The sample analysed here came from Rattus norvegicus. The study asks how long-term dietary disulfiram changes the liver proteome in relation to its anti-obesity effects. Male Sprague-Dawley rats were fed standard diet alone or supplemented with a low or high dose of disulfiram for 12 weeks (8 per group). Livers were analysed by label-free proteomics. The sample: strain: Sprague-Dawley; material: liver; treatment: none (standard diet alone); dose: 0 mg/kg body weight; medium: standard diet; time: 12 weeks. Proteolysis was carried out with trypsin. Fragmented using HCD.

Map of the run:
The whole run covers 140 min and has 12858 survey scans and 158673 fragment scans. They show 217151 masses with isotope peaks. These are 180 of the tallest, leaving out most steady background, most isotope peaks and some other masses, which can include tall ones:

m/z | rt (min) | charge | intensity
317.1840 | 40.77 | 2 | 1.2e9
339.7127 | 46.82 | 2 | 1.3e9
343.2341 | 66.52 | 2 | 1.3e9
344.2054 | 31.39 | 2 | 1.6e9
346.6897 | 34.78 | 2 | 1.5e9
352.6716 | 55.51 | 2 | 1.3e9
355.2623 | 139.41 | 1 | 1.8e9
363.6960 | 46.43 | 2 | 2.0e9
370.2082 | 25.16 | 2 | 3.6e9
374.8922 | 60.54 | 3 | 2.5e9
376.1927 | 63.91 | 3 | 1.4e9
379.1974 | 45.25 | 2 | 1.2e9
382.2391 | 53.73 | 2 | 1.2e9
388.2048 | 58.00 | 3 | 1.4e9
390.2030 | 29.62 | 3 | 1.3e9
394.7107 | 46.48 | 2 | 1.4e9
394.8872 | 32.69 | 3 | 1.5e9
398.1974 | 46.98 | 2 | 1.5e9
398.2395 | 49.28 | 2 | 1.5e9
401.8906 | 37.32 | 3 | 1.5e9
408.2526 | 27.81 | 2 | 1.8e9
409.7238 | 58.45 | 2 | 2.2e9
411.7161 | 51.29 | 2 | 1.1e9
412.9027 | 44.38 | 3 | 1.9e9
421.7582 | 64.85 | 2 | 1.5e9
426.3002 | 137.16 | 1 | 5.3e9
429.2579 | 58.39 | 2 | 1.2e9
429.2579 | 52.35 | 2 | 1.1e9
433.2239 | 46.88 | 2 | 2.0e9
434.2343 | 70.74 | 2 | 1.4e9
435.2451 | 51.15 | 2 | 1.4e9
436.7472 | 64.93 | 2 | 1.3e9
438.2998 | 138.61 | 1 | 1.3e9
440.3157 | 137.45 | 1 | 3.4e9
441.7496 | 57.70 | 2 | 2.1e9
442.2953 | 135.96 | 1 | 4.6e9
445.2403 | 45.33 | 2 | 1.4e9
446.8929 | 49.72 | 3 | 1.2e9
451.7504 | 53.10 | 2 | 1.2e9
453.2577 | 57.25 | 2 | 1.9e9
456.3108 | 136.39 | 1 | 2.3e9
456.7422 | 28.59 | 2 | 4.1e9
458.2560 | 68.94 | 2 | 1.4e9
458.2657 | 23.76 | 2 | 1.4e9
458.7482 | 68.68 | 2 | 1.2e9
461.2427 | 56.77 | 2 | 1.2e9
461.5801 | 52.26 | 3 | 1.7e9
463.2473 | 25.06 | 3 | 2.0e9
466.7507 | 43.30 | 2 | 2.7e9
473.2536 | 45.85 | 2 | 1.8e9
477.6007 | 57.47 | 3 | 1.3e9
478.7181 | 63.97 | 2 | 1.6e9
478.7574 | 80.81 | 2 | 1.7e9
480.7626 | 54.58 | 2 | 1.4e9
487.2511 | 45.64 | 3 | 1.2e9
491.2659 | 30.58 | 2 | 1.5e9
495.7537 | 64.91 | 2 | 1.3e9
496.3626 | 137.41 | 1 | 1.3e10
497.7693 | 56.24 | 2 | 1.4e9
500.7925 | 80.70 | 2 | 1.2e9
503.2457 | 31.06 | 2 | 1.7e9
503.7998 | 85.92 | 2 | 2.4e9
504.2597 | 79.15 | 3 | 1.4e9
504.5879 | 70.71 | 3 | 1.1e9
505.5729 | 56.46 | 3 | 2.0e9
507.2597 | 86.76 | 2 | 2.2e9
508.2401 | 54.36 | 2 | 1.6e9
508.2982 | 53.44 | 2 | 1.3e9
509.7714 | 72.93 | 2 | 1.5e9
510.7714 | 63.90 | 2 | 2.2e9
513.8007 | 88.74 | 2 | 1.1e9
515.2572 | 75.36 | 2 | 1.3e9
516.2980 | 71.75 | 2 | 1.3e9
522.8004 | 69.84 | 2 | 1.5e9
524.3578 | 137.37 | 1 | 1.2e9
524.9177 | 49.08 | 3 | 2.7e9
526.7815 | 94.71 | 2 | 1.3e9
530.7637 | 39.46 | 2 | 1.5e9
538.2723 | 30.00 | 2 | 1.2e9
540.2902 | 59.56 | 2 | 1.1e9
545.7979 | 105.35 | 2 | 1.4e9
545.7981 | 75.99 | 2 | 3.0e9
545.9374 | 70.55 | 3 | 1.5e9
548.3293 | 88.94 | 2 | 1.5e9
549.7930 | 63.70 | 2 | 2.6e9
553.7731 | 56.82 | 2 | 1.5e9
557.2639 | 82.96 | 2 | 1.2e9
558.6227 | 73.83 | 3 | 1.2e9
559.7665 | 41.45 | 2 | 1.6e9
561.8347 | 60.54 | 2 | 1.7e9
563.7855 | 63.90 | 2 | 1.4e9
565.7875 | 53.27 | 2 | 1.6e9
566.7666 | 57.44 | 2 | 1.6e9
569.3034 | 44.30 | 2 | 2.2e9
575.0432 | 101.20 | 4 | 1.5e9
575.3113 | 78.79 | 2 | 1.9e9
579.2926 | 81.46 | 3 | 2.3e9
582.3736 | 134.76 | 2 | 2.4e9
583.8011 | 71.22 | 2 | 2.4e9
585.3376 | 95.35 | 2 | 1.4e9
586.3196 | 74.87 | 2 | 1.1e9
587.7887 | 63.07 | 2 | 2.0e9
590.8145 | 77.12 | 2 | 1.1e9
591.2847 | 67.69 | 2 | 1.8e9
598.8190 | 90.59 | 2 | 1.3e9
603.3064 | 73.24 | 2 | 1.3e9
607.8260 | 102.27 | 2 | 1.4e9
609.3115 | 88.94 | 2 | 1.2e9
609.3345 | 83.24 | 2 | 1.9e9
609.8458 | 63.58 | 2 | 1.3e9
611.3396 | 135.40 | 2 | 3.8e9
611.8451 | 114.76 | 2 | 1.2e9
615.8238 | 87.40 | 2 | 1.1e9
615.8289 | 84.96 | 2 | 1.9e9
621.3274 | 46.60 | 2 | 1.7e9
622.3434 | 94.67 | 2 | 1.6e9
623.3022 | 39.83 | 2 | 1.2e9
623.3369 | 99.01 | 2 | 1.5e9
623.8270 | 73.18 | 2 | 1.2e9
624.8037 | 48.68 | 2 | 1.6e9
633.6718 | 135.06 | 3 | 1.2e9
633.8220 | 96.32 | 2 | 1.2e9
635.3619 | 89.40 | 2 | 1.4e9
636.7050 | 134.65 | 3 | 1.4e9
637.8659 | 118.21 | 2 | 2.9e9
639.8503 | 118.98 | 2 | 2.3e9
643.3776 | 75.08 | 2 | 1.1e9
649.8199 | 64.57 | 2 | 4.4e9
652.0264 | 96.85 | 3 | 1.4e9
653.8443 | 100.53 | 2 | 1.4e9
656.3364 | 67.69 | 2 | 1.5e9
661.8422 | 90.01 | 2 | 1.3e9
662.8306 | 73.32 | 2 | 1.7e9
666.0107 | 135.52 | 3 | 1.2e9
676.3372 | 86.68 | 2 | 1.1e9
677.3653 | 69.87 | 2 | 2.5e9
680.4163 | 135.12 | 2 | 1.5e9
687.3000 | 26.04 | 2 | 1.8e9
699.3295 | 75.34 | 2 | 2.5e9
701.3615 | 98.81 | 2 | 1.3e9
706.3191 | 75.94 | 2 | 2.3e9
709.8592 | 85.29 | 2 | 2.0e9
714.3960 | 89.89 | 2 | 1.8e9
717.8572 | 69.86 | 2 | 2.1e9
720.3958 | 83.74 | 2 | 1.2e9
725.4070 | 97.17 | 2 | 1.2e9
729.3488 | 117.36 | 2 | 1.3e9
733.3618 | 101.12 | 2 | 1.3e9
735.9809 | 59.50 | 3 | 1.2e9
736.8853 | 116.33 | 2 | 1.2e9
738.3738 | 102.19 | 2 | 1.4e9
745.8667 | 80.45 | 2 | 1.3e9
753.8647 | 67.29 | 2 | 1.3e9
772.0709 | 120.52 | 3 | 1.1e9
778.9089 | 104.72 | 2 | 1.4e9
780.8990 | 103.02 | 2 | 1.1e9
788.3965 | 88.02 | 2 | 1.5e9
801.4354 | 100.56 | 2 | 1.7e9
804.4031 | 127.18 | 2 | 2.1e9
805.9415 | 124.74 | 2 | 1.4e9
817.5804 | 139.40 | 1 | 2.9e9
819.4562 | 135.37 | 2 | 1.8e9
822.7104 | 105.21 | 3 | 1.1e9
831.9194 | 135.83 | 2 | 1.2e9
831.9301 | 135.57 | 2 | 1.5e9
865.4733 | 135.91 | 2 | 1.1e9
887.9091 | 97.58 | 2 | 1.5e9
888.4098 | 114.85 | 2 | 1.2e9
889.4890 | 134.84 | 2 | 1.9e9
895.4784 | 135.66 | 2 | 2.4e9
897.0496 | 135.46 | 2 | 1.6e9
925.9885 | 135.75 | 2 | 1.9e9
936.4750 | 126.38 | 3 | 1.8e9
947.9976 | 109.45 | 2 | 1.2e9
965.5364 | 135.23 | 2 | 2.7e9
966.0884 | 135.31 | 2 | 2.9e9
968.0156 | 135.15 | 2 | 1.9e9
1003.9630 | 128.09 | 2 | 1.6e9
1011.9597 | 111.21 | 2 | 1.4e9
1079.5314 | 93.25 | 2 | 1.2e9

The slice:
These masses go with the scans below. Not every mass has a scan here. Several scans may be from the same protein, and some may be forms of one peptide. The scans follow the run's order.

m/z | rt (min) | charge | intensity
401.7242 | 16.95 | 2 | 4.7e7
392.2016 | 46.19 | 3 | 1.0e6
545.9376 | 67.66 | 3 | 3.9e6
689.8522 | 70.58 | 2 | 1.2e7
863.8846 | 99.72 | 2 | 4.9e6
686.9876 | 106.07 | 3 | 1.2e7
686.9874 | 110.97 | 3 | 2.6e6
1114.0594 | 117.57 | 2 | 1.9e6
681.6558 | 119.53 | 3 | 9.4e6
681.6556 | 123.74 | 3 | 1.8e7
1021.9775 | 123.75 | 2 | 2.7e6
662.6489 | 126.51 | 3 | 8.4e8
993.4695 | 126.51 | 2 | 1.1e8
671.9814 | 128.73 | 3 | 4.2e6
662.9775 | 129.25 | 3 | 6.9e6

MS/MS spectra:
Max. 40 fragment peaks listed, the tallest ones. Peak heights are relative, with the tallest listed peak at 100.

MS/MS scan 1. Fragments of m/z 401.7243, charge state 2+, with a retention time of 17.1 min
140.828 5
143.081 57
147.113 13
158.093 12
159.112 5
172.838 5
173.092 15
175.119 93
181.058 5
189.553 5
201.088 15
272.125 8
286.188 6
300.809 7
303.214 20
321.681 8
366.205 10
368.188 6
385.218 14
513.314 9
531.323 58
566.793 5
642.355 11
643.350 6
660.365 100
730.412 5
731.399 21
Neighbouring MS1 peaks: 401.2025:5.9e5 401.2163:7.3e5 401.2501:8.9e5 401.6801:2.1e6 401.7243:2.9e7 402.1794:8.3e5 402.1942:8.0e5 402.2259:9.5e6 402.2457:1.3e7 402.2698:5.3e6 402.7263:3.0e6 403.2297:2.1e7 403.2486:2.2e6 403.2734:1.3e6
Peptide candidates:
1) AAEEVKR 0.80
Protein: Acyl-CoA-binding protein (Dbi, P11030), if the peptide is right
Assigned peaks:
- b2, 143.08
- y1-NH3, 158.09
- internal AE-CO, 173.09
- y1, 175.12
- internal AE, 201.09
- b3, 272.13
- y2-NH3, 286.19
- y2, 303.21
- y5-H2O++, 321.68
- y6++, 366.21
- y4-H2O, 513.31
- y4, 531.32
- y5-H2O, 642.36
- y5, 660.37
- y6, 731.40

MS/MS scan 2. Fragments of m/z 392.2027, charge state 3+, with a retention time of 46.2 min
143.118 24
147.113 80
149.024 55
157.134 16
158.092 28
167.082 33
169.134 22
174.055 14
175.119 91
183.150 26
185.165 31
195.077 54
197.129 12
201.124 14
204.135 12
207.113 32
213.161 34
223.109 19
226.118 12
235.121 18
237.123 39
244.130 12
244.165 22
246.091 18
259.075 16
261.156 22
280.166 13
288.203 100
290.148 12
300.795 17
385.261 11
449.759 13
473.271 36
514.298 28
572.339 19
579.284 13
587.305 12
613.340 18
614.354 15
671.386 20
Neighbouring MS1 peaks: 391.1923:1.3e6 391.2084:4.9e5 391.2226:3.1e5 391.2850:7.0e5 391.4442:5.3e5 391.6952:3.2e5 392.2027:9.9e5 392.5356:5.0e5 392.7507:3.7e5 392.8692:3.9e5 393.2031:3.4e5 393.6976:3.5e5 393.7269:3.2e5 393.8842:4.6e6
Peptide candidates: unassigned

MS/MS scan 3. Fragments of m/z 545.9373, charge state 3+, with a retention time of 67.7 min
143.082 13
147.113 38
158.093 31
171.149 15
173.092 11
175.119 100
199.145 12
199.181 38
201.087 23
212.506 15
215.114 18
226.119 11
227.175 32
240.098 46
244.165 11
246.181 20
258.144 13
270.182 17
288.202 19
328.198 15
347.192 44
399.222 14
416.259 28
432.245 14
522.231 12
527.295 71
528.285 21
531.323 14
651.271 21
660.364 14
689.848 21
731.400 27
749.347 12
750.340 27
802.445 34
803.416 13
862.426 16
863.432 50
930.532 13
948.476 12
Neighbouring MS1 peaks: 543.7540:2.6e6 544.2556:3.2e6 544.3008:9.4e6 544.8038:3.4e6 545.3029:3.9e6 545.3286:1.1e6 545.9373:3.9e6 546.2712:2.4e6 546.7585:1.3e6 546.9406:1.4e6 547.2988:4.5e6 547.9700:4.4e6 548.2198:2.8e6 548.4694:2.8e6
Peptide candidates:
1) (ac)-SQADFDKAAEEVKR 0.99
Protein: Acyl-CoA-binding protein (Dbi, P11030)
Assigned peaks:
- y1-NH3, 158.09
- y1, 175.12
- b2-H2O, 240.10
- y4, 531.32
- y5, 660.36
- y12++, 689.85
- y6, 731.40
- y7, 802.45
- y8, 930.53

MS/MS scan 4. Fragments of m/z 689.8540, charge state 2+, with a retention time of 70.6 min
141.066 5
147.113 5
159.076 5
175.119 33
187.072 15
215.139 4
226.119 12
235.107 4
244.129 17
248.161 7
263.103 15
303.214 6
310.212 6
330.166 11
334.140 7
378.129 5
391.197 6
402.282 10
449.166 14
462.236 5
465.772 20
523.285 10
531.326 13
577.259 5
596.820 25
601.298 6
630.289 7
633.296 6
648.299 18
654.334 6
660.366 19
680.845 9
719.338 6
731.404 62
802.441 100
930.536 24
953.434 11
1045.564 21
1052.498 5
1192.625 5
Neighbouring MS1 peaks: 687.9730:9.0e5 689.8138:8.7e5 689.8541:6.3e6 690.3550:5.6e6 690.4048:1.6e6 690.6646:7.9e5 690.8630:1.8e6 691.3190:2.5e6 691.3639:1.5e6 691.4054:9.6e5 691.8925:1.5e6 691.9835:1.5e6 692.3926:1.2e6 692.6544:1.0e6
Relative to scan 3, this peptide measures about 257.10 Da lighter. Shared peaks include scan 3's y1, y4, y5, y6, y7 and y8.
Peptide candidates:
1) ADFDKAAEEVKR 0.99
Protein: Acyl-CoA-binding protein (Dbi, P11030)
Assigned peaks:
- a2, 159.08
- y1, 175.12
- b2, 187.07
- internal DF-CO, 235.11
- internal DK, 244.13
- internal DF, 263.10
- y2, 303.21
- b3, 334.14
- internal DFD, 378.13
- internal FDK, 391.20
- y3, 402.28
- b4, 449.17
- internal FDKA, 462.24
- y8++, 465.77
- y9++, 523.29
- y4, 531.33
- b5, 577.26
- y10++, 596.82
- b6-H2O, 630.29
- b6, 648.30
- y11++, 654.33
- y5, 660.37
- precursor-H2O++, 680.85
- b7, 719.34
- y6, 731.40
- y7, 802.44
- y8, 930.54
- y9, 1045.56
- y10, 1192.63

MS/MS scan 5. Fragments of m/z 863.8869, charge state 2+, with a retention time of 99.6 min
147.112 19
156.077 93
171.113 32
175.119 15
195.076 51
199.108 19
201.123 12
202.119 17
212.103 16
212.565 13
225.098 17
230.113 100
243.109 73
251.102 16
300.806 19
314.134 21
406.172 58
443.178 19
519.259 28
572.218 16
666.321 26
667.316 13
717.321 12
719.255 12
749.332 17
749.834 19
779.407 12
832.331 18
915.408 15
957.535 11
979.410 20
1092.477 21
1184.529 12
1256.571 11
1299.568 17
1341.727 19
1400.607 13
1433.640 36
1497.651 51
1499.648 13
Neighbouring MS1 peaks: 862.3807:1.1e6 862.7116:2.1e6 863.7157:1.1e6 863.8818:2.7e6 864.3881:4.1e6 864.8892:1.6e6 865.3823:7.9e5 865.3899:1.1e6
Peptide candidates:
1) TQPTDEEM(ox)LFIYSH 0.99
Protein: Acyl-CoA-binding protein (Dbi, P11030)
Assigned peaks:
- y1, 156.08
- internal PT-CO, 171.11
- internal PT, 199.11
- a2, 202.12
- b2-H2O, 212.10
- y2-H2O, 225.10
- b2, 230.11
- y2, 243.11
- internal YS, 251.10
- internal PTD, 314.13
- y3, 406.17
- internal PTDE, 443.18
- y4, 519.26
- internal PTDEE, 572.22
- y5, 666.32
- internal PTDEEM(ox), 719.26
- y12++, 749.33
- y12++ isotope, 749.83
- y6, 779.41
- y9, 1184.53
- y11, 1400.61
- y12, 1497.65

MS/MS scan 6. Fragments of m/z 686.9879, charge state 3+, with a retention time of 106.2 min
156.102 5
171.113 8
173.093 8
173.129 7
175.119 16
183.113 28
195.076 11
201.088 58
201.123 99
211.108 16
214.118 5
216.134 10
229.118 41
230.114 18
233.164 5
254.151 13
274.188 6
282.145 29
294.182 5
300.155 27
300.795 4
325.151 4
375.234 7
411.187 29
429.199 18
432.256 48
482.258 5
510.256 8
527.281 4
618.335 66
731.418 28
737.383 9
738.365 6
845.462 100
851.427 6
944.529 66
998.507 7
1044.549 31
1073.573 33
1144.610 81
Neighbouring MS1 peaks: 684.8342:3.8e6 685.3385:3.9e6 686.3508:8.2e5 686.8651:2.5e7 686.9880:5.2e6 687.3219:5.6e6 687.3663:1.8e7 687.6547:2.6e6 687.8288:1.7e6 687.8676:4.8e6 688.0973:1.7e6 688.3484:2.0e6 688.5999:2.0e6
Peptide candidates:
1) TQPTDEEM(ox)LFIYSH(cam)FK 0.35
Protein: Acyl-CoA-binding protein (Dbi, P11030), if the peptide is right
Assigned peaks:
- b2, 230.11
- y2, 294.18
- b4-NH3, 411.19
- y5, 738.37
- y6, 851.43
- y7, 998.51

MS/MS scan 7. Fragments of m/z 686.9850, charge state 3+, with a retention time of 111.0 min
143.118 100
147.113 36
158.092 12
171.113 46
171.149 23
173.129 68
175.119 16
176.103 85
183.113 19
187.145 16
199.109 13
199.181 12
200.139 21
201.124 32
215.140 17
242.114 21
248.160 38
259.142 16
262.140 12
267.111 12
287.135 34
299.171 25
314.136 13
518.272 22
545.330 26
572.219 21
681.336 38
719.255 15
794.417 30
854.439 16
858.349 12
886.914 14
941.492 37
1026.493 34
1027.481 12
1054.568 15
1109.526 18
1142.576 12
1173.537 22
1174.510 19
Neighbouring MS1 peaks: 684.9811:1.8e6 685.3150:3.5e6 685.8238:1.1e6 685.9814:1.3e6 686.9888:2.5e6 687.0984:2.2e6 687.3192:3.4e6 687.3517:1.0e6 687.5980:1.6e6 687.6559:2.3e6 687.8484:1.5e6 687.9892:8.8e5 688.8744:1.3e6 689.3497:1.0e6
Peptide candidates:
1) (cam)-TQPTDEEM(ox)LFIYSHFK 0.70
Protein: Acyl-CoA-binding protein (Dbi, P11030), if the peptide is right
Assigned peaks:
- y1, 147.11
- a2, 259.14
- b2, 287.14
- internal PTD, 314.14
- y4, 518.27
- internal PTDEE, 572.22
- y5, 681.34
- internal PTDEEM(ox), 719.26
- y6, 794.42
- b7, 858.35
- y14++, 886.91
- y7, 941.49
- y8, 1054.57

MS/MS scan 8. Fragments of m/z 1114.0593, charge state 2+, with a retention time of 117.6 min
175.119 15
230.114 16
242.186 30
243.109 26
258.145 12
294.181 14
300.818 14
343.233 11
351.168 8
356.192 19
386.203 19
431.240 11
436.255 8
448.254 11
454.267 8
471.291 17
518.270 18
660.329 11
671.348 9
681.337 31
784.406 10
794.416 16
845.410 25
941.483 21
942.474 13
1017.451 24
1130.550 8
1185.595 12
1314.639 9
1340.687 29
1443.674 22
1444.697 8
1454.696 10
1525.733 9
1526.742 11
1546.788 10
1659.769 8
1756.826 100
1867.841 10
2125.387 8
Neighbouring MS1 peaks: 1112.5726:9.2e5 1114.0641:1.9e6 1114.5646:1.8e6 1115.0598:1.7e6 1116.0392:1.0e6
Peptide candidates:
1) LKTQPTDEEMLFIYSHFK 0.99
Protein: Acyl-CoA-binding protein (Dbi, P11030)
Assigned peaks:
- internal TQ, 230.11
- b2, 242.19
- y2, 294.18
- b3, 343.23
- y3, 431.24
- b4-NH3, 454.27
- b4, 471.29
- y4, 518.27
- y5, 681.34
- b7, 784.41
- y6, 794.42
- y7, 941.48
- y9, 1185.60
- y10, 1314.64
- y11, 1443.67
- b13, 1546.79
- y13, 1659.77
- y14, 1756.83
- y15-NH3, 1867.84

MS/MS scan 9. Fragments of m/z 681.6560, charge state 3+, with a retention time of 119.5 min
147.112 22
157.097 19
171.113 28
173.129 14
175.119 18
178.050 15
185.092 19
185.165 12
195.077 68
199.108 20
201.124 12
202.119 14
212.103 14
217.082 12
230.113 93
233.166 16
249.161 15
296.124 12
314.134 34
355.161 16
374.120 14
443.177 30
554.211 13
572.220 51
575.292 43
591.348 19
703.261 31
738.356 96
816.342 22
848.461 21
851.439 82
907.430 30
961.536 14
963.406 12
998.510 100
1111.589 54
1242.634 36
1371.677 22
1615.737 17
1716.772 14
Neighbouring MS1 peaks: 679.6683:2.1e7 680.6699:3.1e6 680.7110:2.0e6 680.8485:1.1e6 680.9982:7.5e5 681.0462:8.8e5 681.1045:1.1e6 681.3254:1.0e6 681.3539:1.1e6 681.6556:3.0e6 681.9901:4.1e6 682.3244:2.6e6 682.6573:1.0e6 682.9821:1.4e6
Against scan 5, this peptide measures about 316.19 Da heavier. Shared peaks include that scan's b2. Shifted by that mass, divided by the ion's charge: that scan's y11 to 1716.77 (y13 here), y12++ to 907.43 (y14++ here).
Peptide candidates:
1) TQPTDEEMLFIYSH(cam)FK 0.70
Protein: Acyl-CoA-binding protein (Dbi, P11030), if the peptide is right
Assigned peaks:
- y1, 147.11
- internal PT-CO, 171.11
- internal PT, 199.11
- a2, 202.12
- b2-H2O, 212.10
- internal TD, 217.08
- b2, 230.11
- internal PTD-H2O, 296.12
- internal PTD, 314.13
- internal DEE, 374.12
- internal PTDE, 443.18
- internal PTDEE, 572.22
- y4, 575.29
- internal PTDEEM, 703.26
- y5, 738.36
- y6, 851.44
- y14++, 907.43
- y7, 998.51
- y8, 1111.59
- y9, 1242.63
- y10, 1371.68
- y12, 1615.74
- y13, 1716.77

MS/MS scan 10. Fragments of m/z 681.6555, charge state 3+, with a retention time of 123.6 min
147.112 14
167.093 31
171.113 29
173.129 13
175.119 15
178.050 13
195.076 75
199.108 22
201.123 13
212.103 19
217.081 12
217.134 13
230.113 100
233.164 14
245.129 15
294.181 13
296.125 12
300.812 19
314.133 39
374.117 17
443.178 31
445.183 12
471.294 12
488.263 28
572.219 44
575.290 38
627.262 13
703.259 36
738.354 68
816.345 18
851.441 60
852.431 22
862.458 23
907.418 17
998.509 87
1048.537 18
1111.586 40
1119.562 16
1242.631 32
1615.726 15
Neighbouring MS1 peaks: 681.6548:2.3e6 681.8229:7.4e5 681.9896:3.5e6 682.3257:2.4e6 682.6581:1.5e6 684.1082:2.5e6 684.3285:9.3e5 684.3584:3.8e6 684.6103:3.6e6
Peptide candidates:
1) TQPTDEEMLFIYSH(cam)FK 0.90
Protein: Acyl-CoA-binding protein (Dbi, P11030)
Assigned peaks:
- y1, 147.11
- internal PT-CO, 171.11
- internal PT, 199.11
- b2-H2O, 212.10
- internal TD, 217.08
- internal ML-CO, 217.13
- b2, 230.11
- internal ML, 245.13
- y2, 294.18
- internal PTD-H2O, 296.13
- internal PTD, 314.13
- internal DEE, 374.12
- internal PTDE, 443.18
- internal YSH(cam), 445.18
- y3, 488.26
- internal PTDEE, 572.22
- y4, 575.29
- internal PTDEEM, 703.26
- y5, 738.35
- y6, 851.44
- y14++, 907.42
- y7, 998.51
- y8, 1111.59
- y9, 1242.63
- y12, 1615.73

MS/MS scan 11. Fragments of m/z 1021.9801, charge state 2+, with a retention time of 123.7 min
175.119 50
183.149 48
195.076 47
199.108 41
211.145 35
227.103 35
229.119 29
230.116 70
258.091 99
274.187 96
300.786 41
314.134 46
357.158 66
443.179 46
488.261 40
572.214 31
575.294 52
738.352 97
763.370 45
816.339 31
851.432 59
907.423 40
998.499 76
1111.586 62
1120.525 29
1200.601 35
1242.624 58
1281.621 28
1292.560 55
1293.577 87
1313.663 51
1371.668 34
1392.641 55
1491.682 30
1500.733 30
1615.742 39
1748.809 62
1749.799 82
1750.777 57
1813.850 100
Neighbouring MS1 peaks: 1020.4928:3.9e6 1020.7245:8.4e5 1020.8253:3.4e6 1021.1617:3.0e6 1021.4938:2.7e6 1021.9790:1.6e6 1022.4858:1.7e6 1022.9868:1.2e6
The same neutral mass as scan 10, in a different charge state and at about the same time. Shared peaks include scan 10's y4, y5, y6, y7, y8, y9, y12 and y14++.
Peptide candidates:
1) TQPTDEEMLFIYSH(cam)FK 0.85
Protein: Acyl-CoA-binding protein (Dbi, P11030)
Assigned peaks:
- b2, 230.12
- internal PTD, 314.13
- internal PTDE, 443.18
- y3, 488.26
- internal PTDEE, 572.21
- y4, 575.29
- y5, 738.35
- y6, 851.43
- y14++, 907.42
- y7, 998.50
- y8, 1111.59
- y9, 1242.62
- y10, 1371.67
- y11, 1500.73
- y12, 1615.74
- b14, 1749.80
- y14, 1813.85

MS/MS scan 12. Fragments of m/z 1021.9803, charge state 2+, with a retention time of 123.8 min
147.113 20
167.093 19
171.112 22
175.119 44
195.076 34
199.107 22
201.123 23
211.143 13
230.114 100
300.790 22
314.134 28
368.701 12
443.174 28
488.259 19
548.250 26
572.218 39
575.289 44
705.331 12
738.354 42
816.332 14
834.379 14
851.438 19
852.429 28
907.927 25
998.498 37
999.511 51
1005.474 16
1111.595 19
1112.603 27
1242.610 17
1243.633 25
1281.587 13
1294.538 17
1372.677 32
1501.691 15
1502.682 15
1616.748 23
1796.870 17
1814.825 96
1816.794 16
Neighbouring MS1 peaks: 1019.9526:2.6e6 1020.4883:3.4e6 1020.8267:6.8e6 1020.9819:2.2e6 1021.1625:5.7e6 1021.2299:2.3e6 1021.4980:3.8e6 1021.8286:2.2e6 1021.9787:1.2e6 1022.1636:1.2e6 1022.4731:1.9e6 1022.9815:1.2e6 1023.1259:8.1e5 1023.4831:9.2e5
Same precursor as scan 11 and at about the same time. Shared peaks include scan 11's b2, y3, y4, y5, y6, y7, y8 and y9.
Peptide candidates:
1) TQPTDEEMLFIYSH(cam)FK 0.75
Protein: Acyl-CoA-binding protein (Dbi, P11030), if the peptide is right
Assigned peaks:
- y1, 147.11
- b2, 230.11
- internal PTD, 314.13
- internal PTDE, 443.17
- y3, 488.26
- internal PTDEE, 572.22
- y4, 575.29
- y5, 738.35
- y6, 851.44
- y7, 998.50
- y8, 1111.60
- y9, 1242.61

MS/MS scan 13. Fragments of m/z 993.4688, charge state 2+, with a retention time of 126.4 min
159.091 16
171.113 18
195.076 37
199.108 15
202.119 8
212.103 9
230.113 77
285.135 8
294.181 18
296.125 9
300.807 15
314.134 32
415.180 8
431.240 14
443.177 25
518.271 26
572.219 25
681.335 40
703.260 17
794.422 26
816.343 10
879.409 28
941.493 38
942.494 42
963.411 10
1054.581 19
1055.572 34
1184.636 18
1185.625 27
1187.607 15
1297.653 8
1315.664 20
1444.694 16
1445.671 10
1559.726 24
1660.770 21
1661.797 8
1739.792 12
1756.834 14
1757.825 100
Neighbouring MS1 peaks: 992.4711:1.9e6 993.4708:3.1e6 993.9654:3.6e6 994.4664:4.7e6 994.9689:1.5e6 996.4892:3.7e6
Against scan 10, this peptide measures about 57.02 Da lighter. Recurring here: scan 10's b2 and y2. Shifted by that mass: that scan's y3 to 431.24, y4 to 518.27, y5 to 681.34, y6 to 794.42, y7 to 941.49.
Peptide candidates:
1) TQPTDEEMLFIYSHFK 0.99
Protein: Acyl-CoA-binding protein (Dbi, P11030)
Assigned peaks:
- a2, 202.12
- b2-H2O, 212.10
- b2, 230.11
- y2, 294.18
- internal PTD-H2O, 296.13
- internal PTD, 314.13
- y3, 431.24
- internal PTDE, 443.18
- y4, 518.27
- internal PTDEE, 572.22
- y5, 681.34
- internal PTDEEM, 703.26
- y6, 794.42
- y7, 941.49
- y7 isotope, 942.49
- y8, 1054.58
- y9, 1185.63
- y14-NH3, 1739.79
- y14, 1756.83

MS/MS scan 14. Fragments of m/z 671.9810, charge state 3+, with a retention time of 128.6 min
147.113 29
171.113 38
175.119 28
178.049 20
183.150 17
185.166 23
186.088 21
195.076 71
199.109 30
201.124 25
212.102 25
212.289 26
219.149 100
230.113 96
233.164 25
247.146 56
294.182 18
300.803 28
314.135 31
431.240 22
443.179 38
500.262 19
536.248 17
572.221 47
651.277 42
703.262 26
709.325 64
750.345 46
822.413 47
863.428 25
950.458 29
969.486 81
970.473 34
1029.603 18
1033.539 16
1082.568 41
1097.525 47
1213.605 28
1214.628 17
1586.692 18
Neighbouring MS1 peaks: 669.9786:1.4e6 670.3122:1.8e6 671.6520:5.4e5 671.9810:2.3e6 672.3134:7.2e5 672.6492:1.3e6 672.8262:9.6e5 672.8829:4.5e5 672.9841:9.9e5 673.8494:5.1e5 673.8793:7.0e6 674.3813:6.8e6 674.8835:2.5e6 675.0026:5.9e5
Against scan 13, the neutral mass is about 28.00 Da heavier. The peaks in common include scan 13's b2, y2 and y3. Shifted by that mass: that scan's y5 to 709.33, y6 to 822.41, y7 to 969.49, y8 to 1082.57, y9 to 1213.61.
Peptide candidates:
1) TQPTDEEMLFIYS(fo)HFK 0.85
Protein: Acyl-CoA-binding protein (Dbi, P11030)
Assigned peaks:
- y1, 147.11
- b2-H2O, 212.10
- b2, 230.11
- y2, 294.18
- internal PTD, 314.14
- y3, 431.24
- internal PTDE, 443.18
- internal PTDEE, 572.22
- internal PTDEEM, 703.26
- y5, 709.33
- y6, 822.41
- y7, 969.49
- y8, 1082.57
- y9, 1213.61

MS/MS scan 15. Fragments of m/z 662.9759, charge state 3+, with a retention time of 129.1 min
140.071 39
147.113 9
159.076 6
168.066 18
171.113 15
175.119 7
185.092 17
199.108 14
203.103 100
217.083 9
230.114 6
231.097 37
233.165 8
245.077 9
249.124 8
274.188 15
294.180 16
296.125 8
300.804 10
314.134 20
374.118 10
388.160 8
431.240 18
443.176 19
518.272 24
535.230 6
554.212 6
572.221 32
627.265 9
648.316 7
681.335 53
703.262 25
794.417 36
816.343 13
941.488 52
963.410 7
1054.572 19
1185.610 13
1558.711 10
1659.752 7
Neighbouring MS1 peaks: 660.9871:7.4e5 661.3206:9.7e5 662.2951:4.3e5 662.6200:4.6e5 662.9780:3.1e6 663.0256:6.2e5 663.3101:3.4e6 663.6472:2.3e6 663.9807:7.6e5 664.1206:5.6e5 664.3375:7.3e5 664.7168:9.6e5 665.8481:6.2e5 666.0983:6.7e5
Relative to scan 13, the neutral mass is about 0.98 Da heavier. Shared peaks include that scan's y2, y3, y4, y5, y6, y7, y8 and y9. Moved by the same mass: scan 13's b2 to 231.10.
Peptide candidates:
1) TQ(deam)PTDEEMLFIYSHFK 0.95
Protein: Acyl-CoA-binding protein (Dbi, P11030)
Assigned peaks:
- y1, 147.11
- internal PT-CO, 171.11
- internal PT, 199.11
- a2, 203.10
- internal TD, 217.08
- b2, 231.10
- internal DE, 245.08
- y2, 294.18
- internal PTD-H2O, 296.13
- internal PTD, 314.13
- internal DEE, 374.12
- internal YSH, 388.16
- y3, 431.24
- internal Q(deam)PTD, 443.18
- y4, 518.27
- internal YSHF, 535.23
- internal PTDEE, 572.22
- y5, 681.34
- internal PTDEEM, 703.26
- y6, 794.42
- y7, 941.49
- y8, 1054.57
- y9, 1185.61
- y12, 1558.71

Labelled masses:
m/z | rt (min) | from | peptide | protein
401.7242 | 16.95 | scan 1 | AAEEVKR (uncertain) | Dbi, if the peptide is right
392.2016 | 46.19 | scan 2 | unlabelled | -
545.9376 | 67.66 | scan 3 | (ac)-SQADFDKAAEEVKR | Dbi
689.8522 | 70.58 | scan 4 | ADFDKAAEEVKR | Dbi
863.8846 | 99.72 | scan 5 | TQPTDEEM(ox)LFIYSH | Dbi
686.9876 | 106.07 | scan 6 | TQPTDEEM(ox)LFIYSH(cam)FK (only a guess) | Dbi, if the peptide is right
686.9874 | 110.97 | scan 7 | (cam)-TQPTDEEM(ox)LFIYSHFK (uncertain) | Dbi, if the peptide is right
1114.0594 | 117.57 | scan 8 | LKTQPTDEEMLFIYSHFK | Dbi
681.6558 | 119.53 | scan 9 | TQPTDEEMLFIYSH(cam)FK (uncertain) | Dbi, if the peptide is right
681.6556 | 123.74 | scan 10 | TQPTDEEMLFIYSH(cam)FK | Dbi
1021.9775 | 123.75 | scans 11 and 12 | TQPTDEEMLFIYSH(cam)FK | Dbi
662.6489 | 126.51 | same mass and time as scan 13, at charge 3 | TQPTDEEMLFIYSHFK | Dbi
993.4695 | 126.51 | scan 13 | TQPTDEEMLFIYSHFK | Dbi
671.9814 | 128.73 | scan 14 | TQPTDEEMLFIYS(fo)HFK | Dbi
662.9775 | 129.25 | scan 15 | TQ(deam)PTDEEMLFIYSHFK | Dbi

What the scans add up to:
- Scans 3, 4, 5, 8, 10, 11, 13, 14 and 15: 5 peptides of Acyl-CoA-binding protein (Dbi, P11030). These scans cover residues 2-33 of its 87 residues. Scans 1, 6, 7, 9 and 12 may belong here too.